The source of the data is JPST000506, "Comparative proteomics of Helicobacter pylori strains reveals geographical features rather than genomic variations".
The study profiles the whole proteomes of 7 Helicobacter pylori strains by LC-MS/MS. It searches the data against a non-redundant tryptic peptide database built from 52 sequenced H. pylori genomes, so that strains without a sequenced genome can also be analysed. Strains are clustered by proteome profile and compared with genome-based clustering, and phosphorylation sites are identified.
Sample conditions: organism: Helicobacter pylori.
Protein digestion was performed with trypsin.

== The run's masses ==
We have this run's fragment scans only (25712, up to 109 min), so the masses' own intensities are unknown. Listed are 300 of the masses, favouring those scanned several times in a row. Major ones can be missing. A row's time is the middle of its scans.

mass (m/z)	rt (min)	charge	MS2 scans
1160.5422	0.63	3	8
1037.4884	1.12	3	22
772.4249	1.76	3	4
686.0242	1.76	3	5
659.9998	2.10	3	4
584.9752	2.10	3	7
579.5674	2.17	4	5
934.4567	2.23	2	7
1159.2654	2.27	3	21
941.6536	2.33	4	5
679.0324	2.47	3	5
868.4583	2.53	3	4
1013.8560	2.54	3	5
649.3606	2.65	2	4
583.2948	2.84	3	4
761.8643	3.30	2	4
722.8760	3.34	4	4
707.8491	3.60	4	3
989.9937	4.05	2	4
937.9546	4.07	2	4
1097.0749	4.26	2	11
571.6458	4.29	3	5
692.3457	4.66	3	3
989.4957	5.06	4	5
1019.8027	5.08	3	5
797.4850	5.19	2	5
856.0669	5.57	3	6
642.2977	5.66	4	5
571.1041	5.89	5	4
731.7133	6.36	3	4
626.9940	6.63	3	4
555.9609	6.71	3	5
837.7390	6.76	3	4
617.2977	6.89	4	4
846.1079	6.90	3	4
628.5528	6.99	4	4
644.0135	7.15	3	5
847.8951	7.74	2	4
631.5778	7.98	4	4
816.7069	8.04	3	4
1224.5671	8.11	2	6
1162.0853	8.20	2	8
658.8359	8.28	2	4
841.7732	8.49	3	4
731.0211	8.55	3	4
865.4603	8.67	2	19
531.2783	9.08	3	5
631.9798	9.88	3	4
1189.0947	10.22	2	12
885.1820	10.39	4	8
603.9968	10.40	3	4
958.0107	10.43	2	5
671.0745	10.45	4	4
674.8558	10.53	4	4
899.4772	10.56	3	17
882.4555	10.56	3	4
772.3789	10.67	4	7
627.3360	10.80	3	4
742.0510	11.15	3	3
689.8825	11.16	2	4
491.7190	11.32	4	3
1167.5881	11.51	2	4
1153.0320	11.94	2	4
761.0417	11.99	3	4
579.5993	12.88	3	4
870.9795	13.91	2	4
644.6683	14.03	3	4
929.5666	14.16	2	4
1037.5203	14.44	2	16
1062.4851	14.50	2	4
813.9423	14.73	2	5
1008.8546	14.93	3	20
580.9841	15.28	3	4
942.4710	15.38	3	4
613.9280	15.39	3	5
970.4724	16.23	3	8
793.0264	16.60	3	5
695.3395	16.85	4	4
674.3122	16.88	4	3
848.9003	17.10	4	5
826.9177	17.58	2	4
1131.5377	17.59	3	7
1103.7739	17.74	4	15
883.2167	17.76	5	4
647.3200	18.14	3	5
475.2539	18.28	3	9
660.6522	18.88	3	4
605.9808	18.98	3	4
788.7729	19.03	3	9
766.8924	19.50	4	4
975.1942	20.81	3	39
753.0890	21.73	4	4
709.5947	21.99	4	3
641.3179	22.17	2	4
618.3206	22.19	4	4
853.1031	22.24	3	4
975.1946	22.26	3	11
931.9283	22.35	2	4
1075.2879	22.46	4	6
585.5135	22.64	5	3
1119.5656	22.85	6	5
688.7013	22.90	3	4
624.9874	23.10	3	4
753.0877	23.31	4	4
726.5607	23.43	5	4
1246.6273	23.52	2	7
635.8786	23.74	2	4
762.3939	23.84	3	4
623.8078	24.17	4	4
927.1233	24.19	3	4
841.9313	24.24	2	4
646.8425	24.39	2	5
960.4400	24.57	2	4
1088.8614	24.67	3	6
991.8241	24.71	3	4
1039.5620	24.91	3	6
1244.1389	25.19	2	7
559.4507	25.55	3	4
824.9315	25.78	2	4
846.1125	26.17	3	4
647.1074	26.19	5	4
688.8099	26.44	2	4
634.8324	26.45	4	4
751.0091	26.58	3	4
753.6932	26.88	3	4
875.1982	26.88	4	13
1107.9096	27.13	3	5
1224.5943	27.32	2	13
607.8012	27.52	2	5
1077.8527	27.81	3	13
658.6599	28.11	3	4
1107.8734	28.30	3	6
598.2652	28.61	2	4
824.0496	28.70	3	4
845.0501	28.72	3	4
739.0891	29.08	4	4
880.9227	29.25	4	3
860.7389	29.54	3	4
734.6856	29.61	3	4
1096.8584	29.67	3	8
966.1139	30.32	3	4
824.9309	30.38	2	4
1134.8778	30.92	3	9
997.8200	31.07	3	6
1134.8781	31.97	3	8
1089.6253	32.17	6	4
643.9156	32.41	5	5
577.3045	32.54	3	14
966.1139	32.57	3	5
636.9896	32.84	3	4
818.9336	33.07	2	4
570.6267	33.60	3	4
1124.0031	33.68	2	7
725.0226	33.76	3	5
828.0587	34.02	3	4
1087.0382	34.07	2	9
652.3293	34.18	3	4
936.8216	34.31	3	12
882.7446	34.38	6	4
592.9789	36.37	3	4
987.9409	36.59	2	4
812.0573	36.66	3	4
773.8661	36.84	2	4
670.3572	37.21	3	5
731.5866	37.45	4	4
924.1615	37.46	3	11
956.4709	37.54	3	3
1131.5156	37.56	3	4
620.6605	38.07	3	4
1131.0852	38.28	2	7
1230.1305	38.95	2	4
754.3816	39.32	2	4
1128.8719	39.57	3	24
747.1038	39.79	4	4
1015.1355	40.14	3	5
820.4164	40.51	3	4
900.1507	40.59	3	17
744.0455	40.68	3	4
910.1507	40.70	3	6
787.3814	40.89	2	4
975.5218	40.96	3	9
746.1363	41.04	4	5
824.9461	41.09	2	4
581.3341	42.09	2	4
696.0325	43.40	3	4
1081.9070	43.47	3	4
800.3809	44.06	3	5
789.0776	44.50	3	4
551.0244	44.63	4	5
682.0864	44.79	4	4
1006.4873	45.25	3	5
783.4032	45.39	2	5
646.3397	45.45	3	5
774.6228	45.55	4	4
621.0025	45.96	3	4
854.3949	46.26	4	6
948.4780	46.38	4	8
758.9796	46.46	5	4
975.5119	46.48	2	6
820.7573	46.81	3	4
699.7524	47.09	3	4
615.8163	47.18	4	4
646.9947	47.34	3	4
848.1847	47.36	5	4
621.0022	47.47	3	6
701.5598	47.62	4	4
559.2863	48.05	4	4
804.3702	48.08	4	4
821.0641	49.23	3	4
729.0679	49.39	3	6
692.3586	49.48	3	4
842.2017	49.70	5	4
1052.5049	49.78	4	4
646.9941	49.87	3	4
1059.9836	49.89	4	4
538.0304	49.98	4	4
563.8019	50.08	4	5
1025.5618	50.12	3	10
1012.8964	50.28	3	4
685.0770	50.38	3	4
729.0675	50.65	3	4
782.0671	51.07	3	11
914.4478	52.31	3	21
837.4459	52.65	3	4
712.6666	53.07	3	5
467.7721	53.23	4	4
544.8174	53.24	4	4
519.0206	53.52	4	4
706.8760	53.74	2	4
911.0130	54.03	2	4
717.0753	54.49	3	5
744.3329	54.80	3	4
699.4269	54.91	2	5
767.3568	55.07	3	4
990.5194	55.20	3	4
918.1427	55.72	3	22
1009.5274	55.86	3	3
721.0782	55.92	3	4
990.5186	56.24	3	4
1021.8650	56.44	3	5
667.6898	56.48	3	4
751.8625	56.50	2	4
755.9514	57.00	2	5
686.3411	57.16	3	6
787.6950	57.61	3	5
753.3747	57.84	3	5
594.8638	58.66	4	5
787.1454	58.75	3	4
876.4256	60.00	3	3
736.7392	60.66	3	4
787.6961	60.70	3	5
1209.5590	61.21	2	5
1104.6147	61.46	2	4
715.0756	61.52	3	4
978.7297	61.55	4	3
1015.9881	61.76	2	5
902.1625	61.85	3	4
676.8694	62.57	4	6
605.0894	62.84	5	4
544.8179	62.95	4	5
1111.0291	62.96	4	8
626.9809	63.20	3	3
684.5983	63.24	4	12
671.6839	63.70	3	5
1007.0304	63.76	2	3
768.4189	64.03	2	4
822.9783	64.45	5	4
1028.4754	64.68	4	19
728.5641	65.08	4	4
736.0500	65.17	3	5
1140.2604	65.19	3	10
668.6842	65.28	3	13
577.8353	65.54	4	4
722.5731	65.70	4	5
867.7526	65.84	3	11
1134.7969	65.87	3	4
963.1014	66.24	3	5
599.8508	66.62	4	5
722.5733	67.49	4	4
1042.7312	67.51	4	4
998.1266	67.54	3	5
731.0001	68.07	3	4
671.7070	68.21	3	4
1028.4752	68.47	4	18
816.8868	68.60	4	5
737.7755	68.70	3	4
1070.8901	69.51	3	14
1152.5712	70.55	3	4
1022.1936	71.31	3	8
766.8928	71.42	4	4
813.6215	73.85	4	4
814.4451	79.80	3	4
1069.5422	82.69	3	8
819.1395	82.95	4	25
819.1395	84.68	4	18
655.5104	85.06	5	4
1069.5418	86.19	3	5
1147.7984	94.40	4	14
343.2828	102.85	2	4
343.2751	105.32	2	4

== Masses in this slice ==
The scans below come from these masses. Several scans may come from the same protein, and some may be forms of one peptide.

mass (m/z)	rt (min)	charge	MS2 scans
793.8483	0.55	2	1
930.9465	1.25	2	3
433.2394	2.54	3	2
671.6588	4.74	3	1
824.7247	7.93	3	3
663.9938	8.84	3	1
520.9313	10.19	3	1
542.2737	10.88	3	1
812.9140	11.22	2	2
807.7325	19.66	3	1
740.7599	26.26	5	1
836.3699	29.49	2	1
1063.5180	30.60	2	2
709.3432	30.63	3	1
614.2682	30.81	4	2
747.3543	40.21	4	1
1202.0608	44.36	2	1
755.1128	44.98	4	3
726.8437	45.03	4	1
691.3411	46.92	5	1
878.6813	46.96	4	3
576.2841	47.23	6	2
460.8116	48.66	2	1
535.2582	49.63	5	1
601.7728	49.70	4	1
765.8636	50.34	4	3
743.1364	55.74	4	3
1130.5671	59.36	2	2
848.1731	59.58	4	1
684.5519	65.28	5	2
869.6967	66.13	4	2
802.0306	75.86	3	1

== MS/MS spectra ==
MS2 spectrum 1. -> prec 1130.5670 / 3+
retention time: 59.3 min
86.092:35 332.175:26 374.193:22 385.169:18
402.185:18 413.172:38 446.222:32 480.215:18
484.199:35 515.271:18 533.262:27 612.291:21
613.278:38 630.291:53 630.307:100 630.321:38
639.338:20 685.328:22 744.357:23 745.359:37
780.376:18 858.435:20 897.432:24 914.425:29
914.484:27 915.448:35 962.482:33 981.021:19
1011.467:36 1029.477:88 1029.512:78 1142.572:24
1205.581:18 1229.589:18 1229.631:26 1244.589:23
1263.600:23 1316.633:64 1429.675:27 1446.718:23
Annotated peaks: 446.222 [y4]; 533.262 [y5]; 630.321 [y6]; 745.359 [y7]; 858.435 [y8]; 1229.631 [y12]; 1316.633 [y13]; 1429.675 [y14]; 962.482 [b9]; 1205.581 [b11]; 1446.718 [b14]; 515.271 [y5-H2O]; 612.291 [y6-H2O]; 613.278 [y6-NH3]; 639.338 [b6-H2O]; 1244.589 [b12-H2O]; 413.172 [int. PSNN]
Best match: LLSNTQSAFDQGIALSSNIISAVNSLN[Deamidated]PSNNAK - good, 85% / another sequence or form - speculative, 15%

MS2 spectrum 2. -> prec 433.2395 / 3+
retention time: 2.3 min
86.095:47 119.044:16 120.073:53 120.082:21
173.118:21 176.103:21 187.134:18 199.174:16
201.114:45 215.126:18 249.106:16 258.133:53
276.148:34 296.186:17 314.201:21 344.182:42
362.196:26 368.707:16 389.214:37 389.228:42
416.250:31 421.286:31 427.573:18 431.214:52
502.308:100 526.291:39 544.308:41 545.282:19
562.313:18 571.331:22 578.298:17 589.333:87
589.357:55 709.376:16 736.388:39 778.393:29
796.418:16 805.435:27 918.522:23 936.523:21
Annotated peaks: 276.148 [y2]; 389.228 [y3]; 502.308 [y4]; 589.357 [y5]; 736.388 [y6]; 368.707 [y6^2+]; 936.523 [y8]; 362.196 [b3]; 562.313 [b5]; 709.376 [b6]; 796.418 [b7]; 258.133 [y2-H2O]; 571.331 [y5-H2O]; 805.435 [y7-H2O]; 918.522 [y8-H2O]; 344.182 [b3-H2O]; 544.308 [b5-H2O]; 778.393 [b7-H2O]; 427.573 [precursor-NH3^3+]; 296.186 [int. ILS-H2O]; 314.201 [int. ILS]; 86.095 [L/I immonium]; 120.082 [F immonium]
Best match: FTILSFSLLEK - firm, 99%

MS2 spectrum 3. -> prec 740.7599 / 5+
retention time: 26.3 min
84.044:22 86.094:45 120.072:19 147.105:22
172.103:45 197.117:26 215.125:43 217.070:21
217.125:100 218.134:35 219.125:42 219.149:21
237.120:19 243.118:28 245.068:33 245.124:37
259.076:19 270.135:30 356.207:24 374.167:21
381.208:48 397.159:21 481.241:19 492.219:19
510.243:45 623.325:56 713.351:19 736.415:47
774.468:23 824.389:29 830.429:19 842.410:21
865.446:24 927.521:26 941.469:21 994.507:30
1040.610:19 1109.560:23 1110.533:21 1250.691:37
Annotated peaks: 147.105 [y1]; 381.208 [y3]; 510.243 [y4]; 623.325 [y5]; 736.415 [y6]; 865.446 [y7]; 994.507 [y8]; 245.124 [b2]; 374.167 [b3]; 492.219 [y4-H2O]; 217.125 [a2]; 356.207 [int. LEI]; 84.044 [E-H2O immonium]; 86.094 [L/I immonium]
Best match: MLEIANAINEKDPLTIHVLENC[Carbamidomethyl]ADEELLEYAK selected as M+1 - tentative, 50% / MLEIAN[Deamidated]AINEKDPLTIHVLENC[Carbamidomethyl]ADEELLEYAK - speculative, 15% / MLEIANAINEKDPLTIHVLEN[Deamidated]C[Carbamidomethyl]ADEELLEYAK - speculative, 10% / MLEIANAIN[Deamidated]EKDPLTIHVLENC[Carbamidomethyl]ADEELLEYAK - speculative, 10%
The extra dalton could be deamidation or an isotope peak.

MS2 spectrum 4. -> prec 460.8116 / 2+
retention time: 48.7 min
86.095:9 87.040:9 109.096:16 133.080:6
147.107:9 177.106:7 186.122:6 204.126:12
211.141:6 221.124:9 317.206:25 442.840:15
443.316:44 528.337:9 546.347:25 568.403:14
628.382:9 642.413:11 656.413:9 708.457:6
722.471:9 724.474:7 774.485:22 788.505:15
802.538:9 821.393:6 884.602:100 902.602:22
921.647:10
Annotated peaks: none
Best match: unassigned

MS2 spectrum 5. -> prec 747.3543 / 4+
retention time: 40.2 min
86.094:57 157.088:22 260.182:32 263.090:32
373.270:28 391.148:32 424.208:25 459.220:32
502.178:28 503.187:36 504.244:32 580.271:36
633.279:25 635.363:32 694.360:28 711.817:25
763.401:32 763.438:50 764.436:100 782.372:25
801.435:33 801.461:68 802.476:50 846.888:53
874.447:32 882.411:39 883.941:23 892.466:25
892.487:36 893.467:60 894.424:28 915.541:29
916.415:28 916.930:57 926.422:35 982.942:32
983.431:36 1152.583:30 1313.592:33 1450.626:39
Annotated peaks: 635.363 [y5]; 763.438 [y7]; 892.487 [y8]; 694.360 [b7]; 1313.592 [b13]; 1450.626 [b14]; 782.372 [b15^2+]; 846.888 [b16^2+]; 882.411 [b17^2+]; 874.447 [y8-H2O]; 916.930 [b18-H2O^2+]; 982.942 [b19-NH3^2+]; 86.094 [L/I immonium]; 983.431 [b19-NH3^2+ isotope]
Best match: GVSAHQ[Deamidated]ITTGEAC[Carbamidomethyl]HLEASMIEGAFDLLK - fair, 65% / another sequence or form - speculative, 35%

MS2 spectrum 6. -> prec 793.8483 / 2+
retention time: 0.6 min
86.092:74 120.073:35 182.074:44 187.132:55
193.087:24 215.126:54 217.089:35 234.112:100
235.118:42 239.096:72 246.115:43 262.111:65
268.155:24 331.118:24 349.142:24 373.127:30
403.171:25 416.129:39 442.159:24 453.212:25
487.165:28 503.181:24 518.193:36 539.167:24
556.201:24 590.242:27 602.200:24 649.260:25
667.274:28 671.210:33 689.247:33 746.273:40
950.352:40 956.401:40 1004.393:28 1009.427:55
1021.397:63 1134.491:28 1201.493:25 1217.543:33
Annotated peaks: 182.074 [y1]; 239.096 [y2]; 453.212 [y4]; 262.111 [b2]; 349.142 [b3]; 649.260 [b5]; 950.352 [b8]; 1021.397 [b9]; 1134.491 [b10]; 518.193 [b4-NH3]; 746.273 [b6-H2O]; 1004.393 [b9-NH3]; 1217.543 [b11-H2O]; 234.112 [a2]; 373.127 [int. DADA]; 416.129 [int. NDAD]; 503.181 [int. SWND]; 86.092 [L/I immonium]
Best match: NFSWNDADALTLGY - firm, 99%

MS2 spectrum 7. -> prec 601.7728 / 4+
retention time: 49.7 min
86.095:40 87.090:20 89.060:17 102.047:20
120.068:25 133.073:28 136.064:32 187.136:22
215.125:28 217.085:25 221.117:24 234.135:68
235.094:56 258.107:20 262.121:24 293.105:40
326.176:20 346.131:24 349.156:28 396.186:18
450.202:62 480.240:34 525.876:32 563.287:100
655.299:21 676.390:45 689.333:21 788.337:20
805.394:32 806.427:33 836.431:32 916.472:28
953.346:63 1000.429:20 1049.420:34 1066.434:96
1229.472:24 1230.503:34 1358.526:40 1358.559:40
Annotated peaks: 234.135 [y2]; 349.156 [y3]; 450.202 [y4]; 563.287 [y5]; 676.390 [y6]; 805.394 [y7]; 953.346 [b8]; 1066.434 [b9]; 1229.472 [b10]; 1358.559 [b11]; 916.472 [y8-NH3]; 1049.420 [b9-NH3]; 86.095 [L/I immonium]
Best match: NDDNIDHEIYELQEILTN[Deamidated]SK - good, 90%

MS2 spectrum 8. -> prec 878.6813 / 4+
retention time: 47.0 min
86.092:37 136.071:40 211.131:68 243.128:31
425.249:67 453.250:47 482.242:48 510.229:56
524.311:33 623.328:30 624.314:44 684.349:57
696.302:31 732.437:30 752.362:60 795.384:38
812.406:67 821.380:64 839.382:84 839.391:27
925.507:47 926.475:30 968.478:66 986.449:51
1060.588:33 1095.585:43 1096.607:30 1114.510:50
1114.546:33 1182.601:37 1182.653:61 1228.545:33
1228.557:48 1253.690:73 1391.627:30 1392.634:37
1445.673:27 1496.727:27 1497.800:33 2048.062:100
Annotated peaks: 425.249 [y3]; 510.229 [b4]; 623.328 [b5]; 752.362 [b6]; 839.391 [b7]; 986.449 [b8]; 1114.546 [b9]; 1228.557 [b10]; 1391.627 [b11]; 696.302 [b11^2+]; 684.349 [y12-NH3^2+]; 821.380 [b7-H2O]; 968.478 [b8-H2O]; 1445.673 [b12-NH3]; 482.242 [a4]; 624.314 [int. PHFLE]; 136.071 [Y immonium]; 1392.634 [b11 isotope]
Best match: [Carbamidomethyl]-APHFLESFQNYAPLLEVNETSGLLQC[Carbamidomethyl]AHLR - speculative, 25% / APH[Carbamidomethyl]FLESFQNYAPLLEVNETSGLLQC[Carbamidomethyl]AHLR - speculative, 15% / another sequence or form - tentative, 60%
Too few site-determining ions to place the modification firmly.

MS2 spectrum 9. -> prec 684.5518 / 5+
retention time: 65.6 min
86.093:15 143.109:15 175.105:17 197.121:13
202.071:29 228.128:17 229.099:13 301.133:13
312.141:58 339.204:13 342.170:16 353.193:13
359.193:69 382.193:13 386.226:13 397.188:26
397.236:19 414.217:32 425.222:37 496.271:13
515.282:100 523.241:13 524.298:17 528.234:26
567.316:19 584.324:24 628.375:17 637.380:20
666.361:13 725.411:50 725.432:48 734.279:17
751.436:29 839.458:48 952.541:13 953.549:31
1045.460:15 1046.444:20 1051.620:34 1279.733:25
Annotated peaks: 359.193 [y3]; 515.282 [y5]; 628.375 [y6]; 725.432 [y7]; 839.458 [y8]; 952.541 [y9]; 1051.620 [y10]; 1279.733 [y12]; 584.324 [b6]; 342.170 [y3-NH3]; 339.204 [b4-H2O]; 567.316 [b6-NH3]; 666.361 [b7-NH3]; 197.121 [int. VP]; 228.128 [int. NI]; 229.099 [int. MP]; 86.093 [L/I immonium]
Best match: GIVSNIVPVADMPYTADGEPIDIVLNPLGVPSR - good, 85% / another sequence or form - speculative, 15%

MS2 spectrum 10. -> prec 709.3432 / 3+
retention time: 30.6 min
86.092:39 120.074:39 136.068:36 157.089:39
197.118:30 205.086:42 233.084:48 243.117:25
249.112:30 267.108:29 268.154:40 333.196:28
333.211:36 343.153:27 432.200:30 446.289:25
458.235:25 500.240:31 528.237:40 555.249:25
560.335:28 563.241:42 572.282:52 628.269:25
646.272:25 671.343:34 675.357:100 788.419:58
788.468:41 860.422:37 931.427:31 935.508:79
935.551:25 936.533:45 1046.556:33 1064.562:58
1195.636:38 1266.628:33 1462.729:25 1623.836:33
Annotated peaks: 333.211 [y3]; 446.289 [y4]; 560.335 [y5]; 675.357 [y6]; 788.468 [y7]; 935.508 [y8]; 1064.562 [y9]; 1195.636 [y10]; 1266.628 [y11]; 1462.729 [y13]; 563.241 [b6]; 860.422 [b9]; 931.427 [b10]; 1046.556 [y9-H2O]; 646.272 [b7-H2O]; 343.153 [int. LDN]; 528.237 [int. PVAME]
Best match: TMSSGVTPVAMEFLDNLSVK - firm, 99%

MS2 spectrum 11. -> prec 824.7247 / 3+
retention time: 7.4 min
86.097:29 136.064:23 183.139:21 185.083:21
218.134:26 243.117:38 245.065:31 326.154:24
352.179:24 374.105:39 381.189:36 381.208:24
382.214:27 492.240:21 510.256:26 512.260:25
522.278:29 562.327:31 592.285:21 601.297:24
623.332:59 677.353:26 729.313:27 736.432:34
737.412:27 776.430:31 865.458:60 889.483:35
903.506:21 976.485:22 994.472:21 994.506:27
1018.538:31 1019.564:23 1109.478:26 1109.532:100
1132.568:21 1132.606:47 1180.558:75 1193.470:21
Annotated peaks: 381.208 [y3]; 510.256 [y4]; 623.332 [y5]; 736.432 [y6]; 865.458 [y7]; 994.506 [y8]; 1109.532 [y9]; 1180.558 [y10]; 677.353 [b6]; 776.430 [b7]; 889.483 [b8]; 1018.538 [b9]; 1132.606 [b10]; 492.240 [y4-H2O]; 976.485 [y8-H2O]; 522.278 [b5-H2O]; 185.083 [a2]; 562.327 [int. PLTIH]; 86.097 [L/I immonium]
Best match: DPLTIHVLENC[Carbamidomethyl]ADEELLEYAK - firm, 99%

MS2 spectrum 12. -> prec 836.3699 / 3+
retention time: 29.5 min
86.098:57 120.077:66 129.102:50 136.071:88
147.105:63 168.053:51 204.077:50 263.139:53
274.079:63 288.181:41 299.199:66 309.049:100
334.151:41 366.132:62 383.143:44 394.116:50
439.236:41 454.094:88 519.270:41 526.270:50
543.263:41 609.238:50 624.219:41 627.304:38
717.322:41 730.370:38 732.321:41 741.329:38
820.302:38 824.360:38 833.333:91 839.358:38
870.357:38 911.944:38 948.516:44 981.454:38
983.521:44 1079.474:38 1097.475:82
Annotated peaks: none
Best match: unknown

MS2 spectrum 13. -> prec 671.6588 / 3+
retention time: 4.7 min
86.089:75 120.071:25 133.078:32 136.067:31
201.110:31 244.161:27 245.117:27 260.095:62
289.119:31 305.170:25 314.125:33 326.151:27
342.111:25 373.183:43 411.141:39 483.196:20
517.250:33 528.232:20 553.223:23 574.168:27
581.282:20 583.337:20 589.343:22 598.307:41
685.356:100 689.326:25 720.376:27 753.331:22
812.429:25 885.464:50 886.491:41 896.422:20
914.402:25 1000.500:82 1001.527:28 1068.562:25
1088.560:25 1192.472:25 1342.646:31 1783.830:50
Annotated peaks: 598.307 [y4]; 685.356 [y5]; 885.464 [y7]; 1000.500 [y8]; 260.095 [b2]; 373.183 [b3]; 583.337 [b5]; 914.402 [b8]; 581.282 [y4-NH3]; 896.422 [b8-H2O]
Best match: C[Carbamidomethyl]VLLPDESVDSLSFLYR - good, 90%

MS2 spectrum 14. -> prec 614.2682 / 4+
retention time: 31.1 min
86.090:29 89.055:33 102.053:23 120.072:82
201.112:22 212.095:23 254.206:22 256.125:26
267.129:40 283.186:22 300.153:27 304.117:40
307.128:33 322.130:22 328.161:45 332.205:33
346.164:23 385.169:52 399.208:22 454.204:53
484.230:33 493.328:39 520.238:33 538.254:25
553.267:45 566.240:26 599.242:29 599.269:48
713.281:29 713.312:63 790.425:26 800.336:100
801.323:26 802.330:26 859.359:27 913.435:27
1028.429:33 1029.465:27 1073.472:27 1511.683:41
Annotated peaks: 307.128 [y2]; 454.204 [y3]; 553.267 [y4]; 713.281 [y5]; 800.336 [y6]; 913.435 [y7]; 1028.429 [y8]; 1511.683 [y13]; 322.130 [b3]; 566.240 [b5]; 713.312 [b6]; 304.117 [b3-H2O]; 538.254 [a5]; 256.125 [int. PSA]; 300.153 [int. AEV]; 328.161 [int. PFT-H2O]; 346.164 [int. PFT]; 484.230 [int. PSAEV]; 102.053 [E immonium]
Best match: SSFFPFTEPSAEVDISC[Carbamidomethyl]VFC[Carbamidomethyl]K - good, 90%

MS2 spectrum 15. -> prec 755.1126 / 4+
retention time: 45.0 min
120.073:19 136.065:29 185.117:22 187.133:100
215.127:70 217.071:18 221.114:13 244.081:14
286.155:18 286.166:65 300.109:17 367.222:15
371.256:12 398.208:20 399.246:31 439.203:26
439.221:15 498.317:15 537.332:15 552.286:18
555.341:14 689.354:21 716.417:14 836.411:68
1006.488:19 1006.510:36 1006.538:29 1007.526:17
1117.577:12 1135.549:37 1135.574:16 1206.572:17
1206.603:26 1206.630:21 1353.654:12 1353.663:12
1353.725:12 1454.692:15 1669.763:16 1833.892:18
Annotated peaks: 439.221 [y3]; 552.286 [y4]; 689.354 [y5]; 836.411 [y6]; 1006.538 [y8]; 1135.574 [y9]; 1206.603 [y10]; 1353.663 [y11]; 1454.692 [y12]; 1833.892 [y15]; 215.127 [b2]; 286.166 [b3]; 399.246 [b4]; 498.317 [b5]; 555.341 [b6]; 1117.577 [y9-H2O]; 537.332 [b6-H2O]; 371.256 [a4]; 1006.488 [precursor^3+]; 398.208 [int. IFH]; 1007.526 [y8 isotope]
Best match: TIALVGLGDQDTYSETFAEGIFHIYEK - firm, 99%

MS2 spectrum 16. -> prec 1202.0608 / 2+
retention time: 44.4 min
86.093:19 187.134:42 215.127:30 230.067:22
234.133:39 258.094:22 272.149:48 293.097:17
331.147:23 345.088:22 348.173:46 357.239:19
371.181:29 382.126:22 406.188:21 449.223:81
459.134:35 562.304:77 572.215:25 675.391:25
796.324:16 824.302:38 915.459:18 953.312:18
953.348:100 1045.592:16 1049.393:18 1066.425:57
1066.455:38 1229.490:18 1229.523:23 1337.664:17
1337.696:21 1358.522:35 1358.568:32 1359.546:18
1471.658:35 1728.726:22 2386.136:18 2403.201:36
Relative to scan 7, this peptide measures about 0.96 Da lighter. Recurring here: that scan's b8, b9 and b11.
Annotated peaks: 348.173 [y3]; 449.223 [y4]; 562.304 [y5]; 675.391 [y6]; 1045.592 [y9]; 1337.696 [y11]; 230.067 [b2]; 345.088 [b3]; 459.134 [b4]; 572.215 [b5]; 824.302 [b7]; 953.348 [b8]; 1066.455 [b9]; 1229.523 [b10]; 1358.568 [b11]; 1471.658 [b12]; 1728.726 [b14]; 331.147 [y3-NH3]; 915.459 [y8-NH3]; 1049.393 [b9-NH3]; 796.324 [a7]; 406.188 [int. EIY]; 86.093 [L/I immonium]
Best match: NDDNIDHEIYELQEILTNSK - firm, 99%

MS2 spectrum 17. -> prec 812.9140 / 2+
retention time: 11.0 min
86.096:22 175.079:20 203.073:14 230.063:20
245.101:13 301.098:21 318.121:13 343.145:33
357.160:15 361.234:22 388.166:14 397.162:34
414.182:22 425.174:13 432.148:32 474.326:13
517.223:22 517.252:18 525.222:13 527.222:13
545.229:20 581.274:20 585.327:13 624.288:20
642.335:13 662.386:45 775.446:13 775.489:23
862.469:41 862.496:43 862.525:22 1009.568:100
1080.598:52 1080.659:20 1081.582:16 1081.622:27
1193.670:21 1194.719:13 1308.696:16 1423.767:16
Annotated peaks: 361.234 [y3]; 474.326 [y4]; 662.386 [y6]; 1009.568 [y9]; 1080.598 [y10]; 1193.670 [y11]; 1308.696 [y12]; 432.148 [b4]; 545.229 [b5]; 527.222 [b5-H2O]; 86.096 [L/I immonium]
Best match: MANDLALSFGMLTLK - firm, 99%

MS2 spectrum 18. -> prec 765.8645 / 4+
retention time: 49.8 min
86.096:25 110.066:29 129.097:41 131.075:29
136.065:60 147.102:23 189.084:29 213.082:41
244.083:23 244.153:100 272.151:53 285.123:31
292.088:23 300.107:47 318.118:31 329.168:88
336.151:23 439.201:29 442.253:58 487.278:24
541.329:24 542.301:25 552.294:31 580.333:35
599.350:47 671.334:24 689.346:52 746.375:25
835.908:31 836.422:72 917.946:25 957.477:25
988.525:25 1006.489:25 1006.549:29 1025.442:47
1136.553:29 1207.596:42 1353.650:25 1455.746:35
Annotated peaks: 439.201 [y3]; 552.294 [y4]; 689.346 [y5]; 836.422 [y6]; 1006.549 [y8]; 1353.650 [y11]; 835.908 [y14^2+]; 1025.442 [y17^2+]; 272.151 [b2]; 329.168 [b3]; 442.253 [b4]; 541.329 [b5]; 129.097 [y1-H2O]; 671.334 [y5-H2O]; 988.525 [y8-H2O]; 580.333 [b6-H2O]; 131.075 [a1]; 244.153 [a2]; 318.118 [int. SET]; 86.096 [L/I immonium]; 110.066 [H immonium]
Best match: [Carbamidomethyl]-TIGLVGLGDQDTYSETFAEGIFHIYEK - speculative, 35% / another sequence or form - fair, 65%

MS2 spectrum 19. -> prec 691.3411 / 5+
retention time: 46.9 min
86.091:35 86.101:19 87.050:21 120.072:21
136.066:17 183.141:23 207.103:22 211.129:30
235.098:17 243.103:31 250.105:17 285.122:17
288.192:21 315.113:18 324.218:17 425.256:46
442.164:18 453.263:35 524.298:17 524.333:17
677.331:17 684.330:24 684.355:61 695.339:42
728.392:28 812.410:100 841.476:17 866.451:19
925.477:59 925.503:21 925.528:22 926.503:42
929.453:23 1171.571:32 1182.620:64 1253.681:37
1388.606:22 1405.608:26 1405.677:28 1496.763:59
Annotated peaks: 288.192 [y2]; 425.256 [y3]; 524.333 [y4]; 684.355 [y5]; 812.410 [y6]; 925.503 [y7]; 1182.620 [y10]; 1253.681 [y11]; 1496.763 [y13]; 695.339 [b6]; 929.453 [b8]; 1171.571 [b10]; 1405.677 [b12]; 677.331 [b6-H2O]; 1388.606 [b12-NH3]; 453.263 [int. PLLE]
Best match: APHFLESFQNYAPLLEVNEASGLLQC[Carbamidomethyl]VHLR - good, 90%

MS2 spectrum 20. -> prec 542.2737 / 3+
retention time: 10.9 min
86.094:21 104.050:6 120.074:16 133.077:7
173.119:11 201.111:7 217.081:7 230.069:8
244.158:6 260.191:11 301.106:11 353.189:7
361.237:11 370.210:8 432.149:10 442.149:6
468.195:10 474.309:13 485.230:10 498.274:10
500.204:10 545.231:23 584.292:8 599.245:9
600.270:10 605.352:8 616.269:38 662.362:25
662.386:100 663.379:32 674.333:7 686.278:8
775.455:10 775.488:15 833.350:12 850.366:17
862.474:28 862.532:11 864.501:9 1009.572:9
The same neutral mass as scan 17, at another charge and at about the same time. Shared peaks include scan 17's b4, b5, y3, y6 and y9.
Annotated peaks: 260.191 [y2]; 361.237 [y3]; 474.309 [y4]; 605.352 [y5]; 662.386 [y6]; 1009.572 [y9]; 432.149 [b4]; 545.231 [b5]; 616.269 [b6]; 599.245 [b6-NH3]; 104.050 [a1]; 301.106 [int. AND]; 86.094 [L/I immonium]; 663.379 [y6 isotope]
Best match: MANDLALSFGMLTLK - firm, 99%

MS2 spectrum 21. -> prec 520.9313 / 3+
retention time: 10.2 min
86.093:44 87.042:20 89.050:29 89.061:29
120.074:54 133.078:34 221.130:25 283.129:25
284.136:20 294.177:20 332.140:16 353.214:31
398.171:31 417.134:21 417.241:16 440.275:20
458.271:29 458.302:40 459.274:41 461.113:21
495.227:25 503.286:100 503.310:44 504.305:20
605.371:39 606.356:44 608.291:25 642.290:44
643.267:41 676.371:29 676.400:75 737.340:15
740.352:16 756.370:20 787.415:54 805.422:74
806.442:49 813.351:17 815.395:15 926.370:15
Annotated peaks: 458.302 [y4]; 605.371 [y5]; 676.400 [y6]; 805.422 [y7]; 398.171 [b3]; 495.227 [b4]; 642.290 [b5]; 440.275 [y4-H2O]; 294.177 [y5-H2O^2+]; 787.415 [y7-H2O]; 737.340 [b6-H2O]
Best match: FYSPFLEAFPTLK selected as M+1 - firm, 99%

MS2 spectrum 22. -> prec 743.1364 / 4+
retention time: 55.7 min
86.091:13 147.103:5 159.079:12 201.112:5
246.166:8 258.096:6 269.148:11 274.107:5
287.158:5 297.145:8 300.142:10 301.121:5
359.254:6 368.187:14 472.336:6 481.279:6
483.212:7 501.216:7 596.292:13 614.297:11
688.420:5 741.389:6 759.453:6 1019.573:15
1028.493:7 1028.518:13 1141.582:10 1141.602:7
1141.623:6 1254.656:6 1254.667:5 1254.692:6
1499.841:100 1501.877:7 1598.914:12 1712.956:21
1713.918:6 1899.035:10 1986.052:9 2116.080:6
Annotated peaks: 472.336 [y4]; 688.420 [y6]; 759.453 [y7]; 1019.573 [y9]; 1499.841 [y13]; 1598.914 [y14]; 1712.956 [y15]; 1899.035 [y16]; 1141.582 [b21^2+]; 159.079 [int. AS]; 481.279 [int. PNRI]; 741.389 [int. PNRIPY]
Best match: GGSITDIIQEGWNVPNRIPYASELLVK - good, 90%

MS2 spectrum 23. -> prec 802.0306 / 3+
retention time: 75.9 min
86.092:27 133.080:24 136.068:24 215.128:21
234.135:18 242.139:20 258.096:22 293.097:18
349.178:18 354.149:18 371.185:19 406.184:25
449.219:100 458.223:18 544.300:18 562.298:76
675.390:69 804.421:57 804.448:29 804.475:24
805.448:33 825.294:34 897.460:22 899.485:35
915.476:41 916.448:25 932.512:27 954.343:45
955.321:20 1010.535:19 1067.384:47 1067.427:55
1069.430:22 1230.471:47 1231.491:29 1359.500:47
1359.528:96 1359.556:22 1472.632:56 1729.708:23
Against scan 16, the neutral mass is about 0.96 Da heavier. Shared peaks include that scan's y4, y5 and y6. Shifted by that mass: that scan's b9 to 1067.427, b10 to 1230.471, b11 to 1359.528, b12 to 1472.632, b14 to 1729.708.
Annotated peaks: 234.135 [y2]; 449.219 [y4]; 562.298 [y5]; 675.390 [y6]; 804.448 [y7]; 932.512 [y8]; 916.448 [y15^2+]; 825.294 [b7]; 954.343 [b8]; 1067.427 [b9]; 1230.471 [b10]; 1359.528 [b11]; 1472.632 [b12]; 1729.708 [b14]; 544.300 [y5-H2O]; 915.476 [y8-NH3]; 458.223 [y8-NH3^2+]; 371.185 [int. ELQ]; 1231.491 [b10 isotope]
Best match: N[Deamidated]DDNIDHEIYELQEILTNSK - fair, 75% / NDDN[Deamidated]IDHEIYELQEILTNSK - speculative, 20%
Too few site-determining ions to place the modification firmly.

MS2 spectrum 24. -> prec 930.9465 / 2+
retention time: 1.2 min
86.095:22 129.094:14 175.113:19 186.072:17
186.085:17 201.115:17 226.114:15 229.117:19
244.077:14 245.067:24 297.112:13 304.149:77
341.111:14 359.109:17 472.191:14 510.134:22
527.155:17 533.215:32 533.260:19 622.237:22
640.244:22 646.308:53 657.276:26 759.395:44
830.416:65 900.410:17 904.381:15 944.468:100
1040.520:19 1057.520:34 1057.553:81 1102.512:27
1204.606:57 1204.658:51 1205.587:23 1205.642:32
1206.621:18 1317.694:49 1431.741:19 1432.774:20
Annotated peaks: 175.113 [y1]; 304.149 [y2]; 533.215 [y4]; 646.308 [y5]; 759.395 [y6]; 830.416 [y7]; 944.468 [y8]; 1057.553 [y9]; 1204.606 [y10]; 1317.694 [y11]; 1431.741 [y12]; 186.085 [b2]; 657.276 [b6]; 1102.512 [b10]; 1040.520 [y9-NH3]; 527.155 [b5-NH3]; 640.244 [b6-NH3]; 900.410 [b8-NH3]; 472.191 [int. DENL]; 86.095 [L/I immonium]
Best match: NADENLFLNALLNDER - firm, 99%

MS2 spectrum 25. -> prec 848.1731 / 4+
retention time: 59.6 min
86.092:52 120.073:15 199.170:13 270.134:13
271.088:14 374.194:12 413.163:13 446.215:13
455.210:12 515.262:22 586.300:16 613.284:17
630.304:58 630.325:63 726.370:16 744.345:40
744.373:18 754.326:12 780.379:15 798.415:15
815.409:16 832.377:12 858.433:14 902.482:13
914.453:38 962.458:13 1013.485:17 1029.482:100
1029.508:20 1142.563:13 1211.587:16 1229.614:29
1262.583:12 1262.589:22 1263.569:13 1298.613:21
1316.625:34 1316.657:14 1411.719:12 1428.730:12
Annotated peaks: 630.325 [y6]; 858.433 [y8]; 1229.614 [y12]; 1316.657 [y13]; 744.373 [b7]; 815.409 [b8]; 962.458 [b9]; 1262.589 [b12]; 515.262 [y5-H2O]; 613.284 [y6-NH3]; 1211.587 [y12-H2O]; 1298.613 [y13-H2O]; 1411.719 [y14-H2O]; 726.370 [b7-H2O]; 798.415 [b8-NH3]; 1428.730 [b14-H2O]
Best match: LLSNTQSAFDQGIALSSNIISAVNSLN[Deamidated]PSNNAK - speculative, 35% / LLSNTQSAFDQGIALSSNIISAVN[Deamidated]SLNPSNNAK - speculative, 30% / LLSNTQSAFDQGIALSSNIISAVNSLNPSNNAK selected as M+1 - speculative, 10% / another sequence or form - speculative, 25%

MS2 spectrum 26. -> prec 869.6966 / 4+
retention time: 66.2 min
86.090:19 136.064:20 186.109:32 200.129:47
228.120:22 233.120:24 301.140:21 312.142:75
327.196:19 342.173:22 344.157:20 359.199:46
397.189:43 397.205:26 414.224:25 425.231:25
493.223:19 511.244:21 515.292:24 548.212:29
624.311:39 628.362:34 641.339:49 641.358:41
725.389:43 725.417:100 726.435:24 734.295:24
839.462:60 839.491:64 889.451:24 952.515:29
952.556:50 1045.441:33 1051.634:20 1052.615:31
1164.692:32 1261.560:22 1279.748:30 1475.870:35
Annotated peaks: 359.199 [y3]; 515.292 [y5]; 628.362 [y6]; 725.417 [y7]; 839.462 [y8]; 952.556 [y9]; 1051.634 [y10]; 1164.692 [y11]; 1279.748 [y12]; 327.196 [b3]; 414.224 [b4]; 641.358 [b6]; 342.173 [y3-NH3]; 511.244 [b5-NH3]; 624.311 [b6-NH3]; 200.129 [a2]; 397.205 [int. GEPI]
Best match: [Carbamidomethyl]-GIVSNIVPVADMPYTADGEPIDIVLNPLGVPSR - speculative, 35% / another sequence or form - fair, 65%

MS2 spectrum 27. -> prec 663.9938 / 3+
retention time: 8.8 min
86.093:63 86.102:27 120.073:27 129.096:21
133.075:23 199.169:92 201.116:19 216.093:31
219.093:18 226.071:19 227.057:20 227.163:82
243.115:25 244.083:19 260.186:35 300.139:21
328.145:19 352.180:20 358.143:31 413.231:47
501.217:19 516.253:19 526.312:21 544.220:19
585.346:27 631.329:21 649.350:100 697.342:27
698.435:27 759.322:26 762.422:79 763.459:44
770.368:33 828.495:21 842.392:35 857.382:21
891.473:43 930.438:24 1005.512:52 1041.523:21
Annotated peaks: 260.186 [y2]; 649.350 [y5]; 762.422 [y6]; 891.473 [y7]; 1005.512 [y8]; 227.163 [b2]; 413.231 [b4]; 526.312 [b5]; 770.368 [b7]; 857.382 [b8]; 129.096 [y1-H2O]; 585.346 [y5-CH4SO]; 631.329 [y5-H2O]; 698.435 [y6-CH4SO]; 930.438 [y16-NH3^2+]; 199.169 [a2]; 86.093 [L/I immonium]
Best match: ILADIEDSQNEIEM[Oxidation]LLK - good, 90%

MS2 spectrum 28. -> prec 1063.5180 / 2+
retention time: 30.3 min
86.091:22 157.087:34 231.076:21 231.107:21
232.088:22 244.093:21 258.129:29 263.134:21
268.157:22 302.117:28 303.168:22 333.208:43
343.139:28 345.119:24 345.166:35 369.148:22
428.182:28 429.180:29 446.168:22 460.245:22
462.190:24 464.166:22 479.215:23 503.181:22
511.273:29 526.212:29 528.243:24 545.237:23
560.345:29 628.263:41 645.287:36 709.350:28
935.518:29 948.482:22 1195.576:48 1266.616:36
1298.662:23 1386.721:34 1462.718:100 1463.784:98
The same neutral mass as scan 10, at another charge and at about the same time. Shared peaks include scan 10's y3, y5, y8, y11 and y13.
Annotated peaks: 333.208 [y3]; 560.345 [y5]; 935.518 [y8]; 1195.576 [y10]; 1266.616 [y11]; 1462.718 [y13]; 464.166 [b5]; 302.117 [b3-H2O]; 446.168 [b5-H2O]; 545.237 [b6-H2O]; 232.088 [int. SSG]; 268.157 [int. PVA]; 345.166 [int. SGVT]; 528.243 [int. PVAME]
Best match: TMSSGVTPVAMEFLDNLSVK - good, 90%

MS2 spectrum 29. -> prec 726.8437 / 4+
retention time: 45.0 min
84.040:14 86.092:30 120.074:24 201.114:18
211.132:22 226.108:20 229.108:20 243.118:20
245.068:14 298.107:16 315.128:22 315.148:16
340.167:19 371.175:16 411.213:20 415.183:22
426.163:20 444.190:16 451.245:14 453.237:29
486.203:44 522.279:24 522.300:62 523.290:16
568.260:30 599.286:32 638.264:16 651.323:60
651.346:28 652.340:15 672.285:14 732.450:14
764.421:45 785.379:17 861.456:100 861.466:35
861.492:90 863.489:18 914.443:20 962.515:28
Annotated peaks: 522.300 [y4]; 651.346 [y5]; 764.421 [y6]; 861.492 [y7]; 962.515 [y8]; 229.108 [b2]; 599.286 [b6]; 785.379 [b7]; 914.443 [y17-NH3^2+]; 453.237 [b4-H2O]; 315.148 [int. GAW]; 415.183 [int. DIEG]; 444.190 [int. EGAW]; 652.340 [y5 isotope]
Best match: IDIEGAWQFPQGGIDEGETPLEALYR - good, 90%

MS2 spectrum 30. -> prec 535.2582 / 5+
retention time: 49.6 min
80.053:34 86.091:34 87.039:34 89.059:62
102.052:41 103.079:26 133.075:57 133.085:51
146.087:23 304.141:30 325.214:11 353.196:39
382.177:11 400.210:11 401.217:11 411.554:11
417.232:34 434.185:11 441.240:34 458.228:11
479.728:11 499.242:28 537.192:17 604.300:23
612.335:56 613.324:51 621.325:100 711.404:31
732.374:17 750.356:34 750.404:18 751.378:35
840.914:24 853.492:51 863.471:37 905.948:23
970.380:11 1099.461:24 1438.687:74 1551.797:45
Annotated peaks: 417.232 [y3]; 621.325 [y5]; 750.356 [y6]; 863.471 [y7]; 499.242 [b4]; 612.335 [b5]; 711.404 [b6]; 853.492 [b8]; 1438.687 [b13]; 1551.797 [b14]; 840.914 [b15^2+]; 400.210 [y3-NH3]; 604.300 [y5-NH3]; 732.374 [y6-H2O]; 102.052 [E immonium]
Best match: IRDNIVAAHFGEDLEEIEGFLER - good, 90%

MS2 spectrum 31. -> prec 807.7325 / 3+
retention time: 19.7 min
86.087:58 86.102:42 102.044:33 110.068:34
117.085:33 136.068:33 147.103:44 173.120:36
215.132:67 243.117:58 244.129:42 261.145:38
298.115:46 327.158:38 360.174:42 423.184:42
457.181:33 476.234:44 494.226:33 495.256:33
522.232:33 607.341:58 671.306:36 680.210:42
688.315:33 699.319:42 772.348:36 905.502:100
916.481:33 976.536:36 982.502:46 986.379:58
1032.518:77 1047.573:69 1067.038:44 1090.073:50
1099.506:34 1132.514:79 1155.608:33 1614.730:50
Annotated peaks: 607.341 [y5]; 905.502 [y8]; 976.536 [y9]; 1047.573 [y10]; 1032.518 [y19^2+]; 1132.514 [b10]
Best match: IEDTDLSRN[Deamidated]SIEAANAIIEAFK - fair, 75% / another sequence or form - speculative, 25%

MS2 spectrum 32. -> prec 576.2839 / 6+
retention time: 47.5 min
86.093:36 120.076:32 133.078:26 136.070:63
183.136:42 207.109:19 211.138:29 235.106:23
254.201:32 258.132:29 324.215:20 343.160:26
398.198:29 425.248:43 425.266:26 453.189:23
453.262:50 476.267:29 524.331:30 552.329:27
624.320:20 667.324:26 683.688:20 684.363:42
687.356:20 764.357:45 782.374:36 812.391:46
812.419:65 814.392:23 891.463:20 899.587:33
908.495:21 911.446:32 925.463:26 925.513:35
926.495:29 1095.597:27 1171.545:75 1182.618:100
Same neutral mass as scan 19, in a different charge state. Shared peaks include scan 19's b10, y3, y4, y5, y6, y7 and y10.
Annotated peaks: 425.266 [y3]; 524.331 [y4]; 684.363 [y5]; 812.419 [y6]; 925.513 [y7]; 1095.597 [y9]; 1182.618 [y10]; 782.374 [b7]; 1171.545 [b10]; 667.324 [y5-NH3]; 398.198 [y6-NH3^2+]; 908.495 [y7-NH3]; 764.357 [b7-H2O]; 911.446 [b8-H2O]; 207.109 [int. SF-CO]; 235.106 [int. SF]; 343.160 [int. EVN]; 624.320 [int. PHFLE]
Best match: APHFLESFQNYAPLLEVNEASGLLQC[Carbamidomethyl]VHLR - good, 90%

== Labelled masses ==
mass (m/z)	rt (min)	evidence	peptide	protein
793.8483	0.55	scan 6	NFSWNDADALTLGY	Riboflavin synthase (A0A6F8EFK8)
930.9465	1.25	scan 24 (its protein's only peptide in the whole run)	NADENLFLNALLNDER	purB (rests on one peptide)
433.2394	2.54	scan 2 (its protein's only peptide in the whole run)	FTILSFSLLEK	Uncharacterized protein (A0A1A9HA58) (rests on one peptide)
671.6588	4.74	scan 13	C[Carbamidomethyl]VLLPDESVDSLSFLYR	NADH-quinone oxidoreductase (A0A438YY51) (or a close relative)
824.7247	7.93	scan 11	DPLTIHVLENC[Carbamidomethyl]ADEELLEYAK	a variant or close relative of rpoBC
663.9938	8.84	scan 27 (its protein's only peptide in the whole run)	ILADIEDSQNEIEM[Oxidation]LLK	HP_1531 (rests on one peptide)
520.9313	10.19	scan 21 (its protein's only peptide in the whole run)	FYSPFLEAFPTLK selected as M+1	mutY (rests on one peptide)
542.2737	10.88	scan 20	MANDLALSFGMLTLK	a variant or close relative of aroB
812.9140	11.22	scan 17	MANDLALSFGMLTLK	a variant or close relative of aroB
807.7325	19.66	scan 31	IEDTDLSRN[Deamidated]SIEAANAIIEAFK (uncertain)	gltX1, if the peptide is right
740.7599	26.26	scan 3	MLEIANAINEKDPLTIHVLENC[Carbamidomethyl]ADEELLEYAK selected as M+1 (uncertain)	a variant or close relative of rpoBC
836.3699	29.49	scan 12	unlabelled	-
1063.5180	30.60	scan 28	TMSSGVTPVAMEFLDNLSVK	a variant or close relative of Glycolate oxidase subunit (GlcD) (O25250)
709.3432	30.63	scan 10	TMSSGVTPVAMEFLDNLSVK	a variant or close relative of Glycolate oxidase subunit (GlcD) (O25250)
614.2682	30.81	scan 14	SSFFPFTEPSAEVDISC[Carbamidomethyl]VFC[Carbamidomethyl]K	pheS
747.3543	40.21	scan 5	GVSAHQ[Deamidated]ITTGEAC[Carbamidomethyl]HLEASMIEGAFDLLK (uncertain)	hypB, if the peptide is right
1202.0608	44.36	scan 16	NDDNIDHEIYELQEILTNSK	DUF5644 domain-containing protein (A0ABD4B3V3)
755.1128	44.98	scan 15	TIALVGLGDQDTYSETFAEGIFHIYEK	a variant or close relative of fldA
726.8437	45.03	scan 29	IDIEGAWQFPQGGIDEGETPLEALYR	rppH
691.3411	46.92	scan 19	APHFLESFQNYAPLLEVNEASGLLQC[Carbamidomethyl]VHLR	a variant or close relative of DUF5644 domain-containing protein (A0ABD4B3V3)
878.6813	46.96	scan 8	[Carbamidomethyl]-APHFLESFQNYAPLLEVNETSGLLQC[Carbamidomethyl]AHLR (only a guess)	a variant or close relative of DUF5644 domain-containing protein (A0ABD4B3V3), if the peptide is right
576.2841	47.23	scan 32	APHFLESFQNYAPLLEVNEASGLLQC[Carbamidomethyl]VHLR	a variant or close relative of DUF5644 domain-containing protein (A0ABD4B3V3)
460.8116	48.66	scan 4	unlabelled	-
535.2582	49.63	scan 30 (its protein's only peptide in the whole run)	IRDNIVAAHFGEDLEEIEGFLER	HP_1491 (or a close relative) (rests on one peptide)
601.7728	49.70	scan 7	NDDNIDHEIYELQEILTN[Deamidated]SK	DUF5644 domain-containing protein (A0ABD4B3V3)
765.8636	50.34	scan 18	[Carbamidomethyl]-TIGLVGLGDQDTYSETFAEGIFHIYEK (only a guess)	fldA, if the peptide is right
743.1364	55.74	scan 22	GGSITDIIQEGWNVPNRIPYASELLVK	a variant or close relative of rpoBC
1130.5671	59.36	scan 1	LLSNTQSAFDQGIALSSNIISAVNSLN[Deamidated]PSNNAK	a variant or close relative of hopL
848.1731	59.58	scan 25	LLSNTQSAFDQGIALSSNIISAVNSLN[Deamidated]PSNNAK (only a guess)	a variant or close relative of hopL, if the peptide is right
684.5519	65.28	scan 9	GIVSNIVPVADMPYTADGEPIDIVLNPLGVPSR	a variant or close relative of rpoBC
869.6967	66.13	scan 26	[Carbamidomethyl]-GIVSNIVPVADMPYTADGEPIDIVLNPLGVPSR (only a guess)	a variant or close relative of rpoBC, if the peptide is right
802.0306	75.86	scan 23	N[Deamidated]DDNIDHEIYELQEILTNSK (site uncertain)	DUF5644 domain-containing protein (A0ABD4B3V3)

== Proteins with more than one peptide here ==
- Scans 3, 9, 11 and 22: 4 peptides of Bifunctional DNA-directed RNA polymerase subunit beta-beta' (rpoBC, O25806) or of its close relatives. Scan 26 may belong here too.
- Scans 7, 16, 19, 23 and 32: 2 peptides of DUF5644 domain-containing protein (AM496_07460, A0ABD4B3V3) or of its close relatives. Scan 8 may belong here too.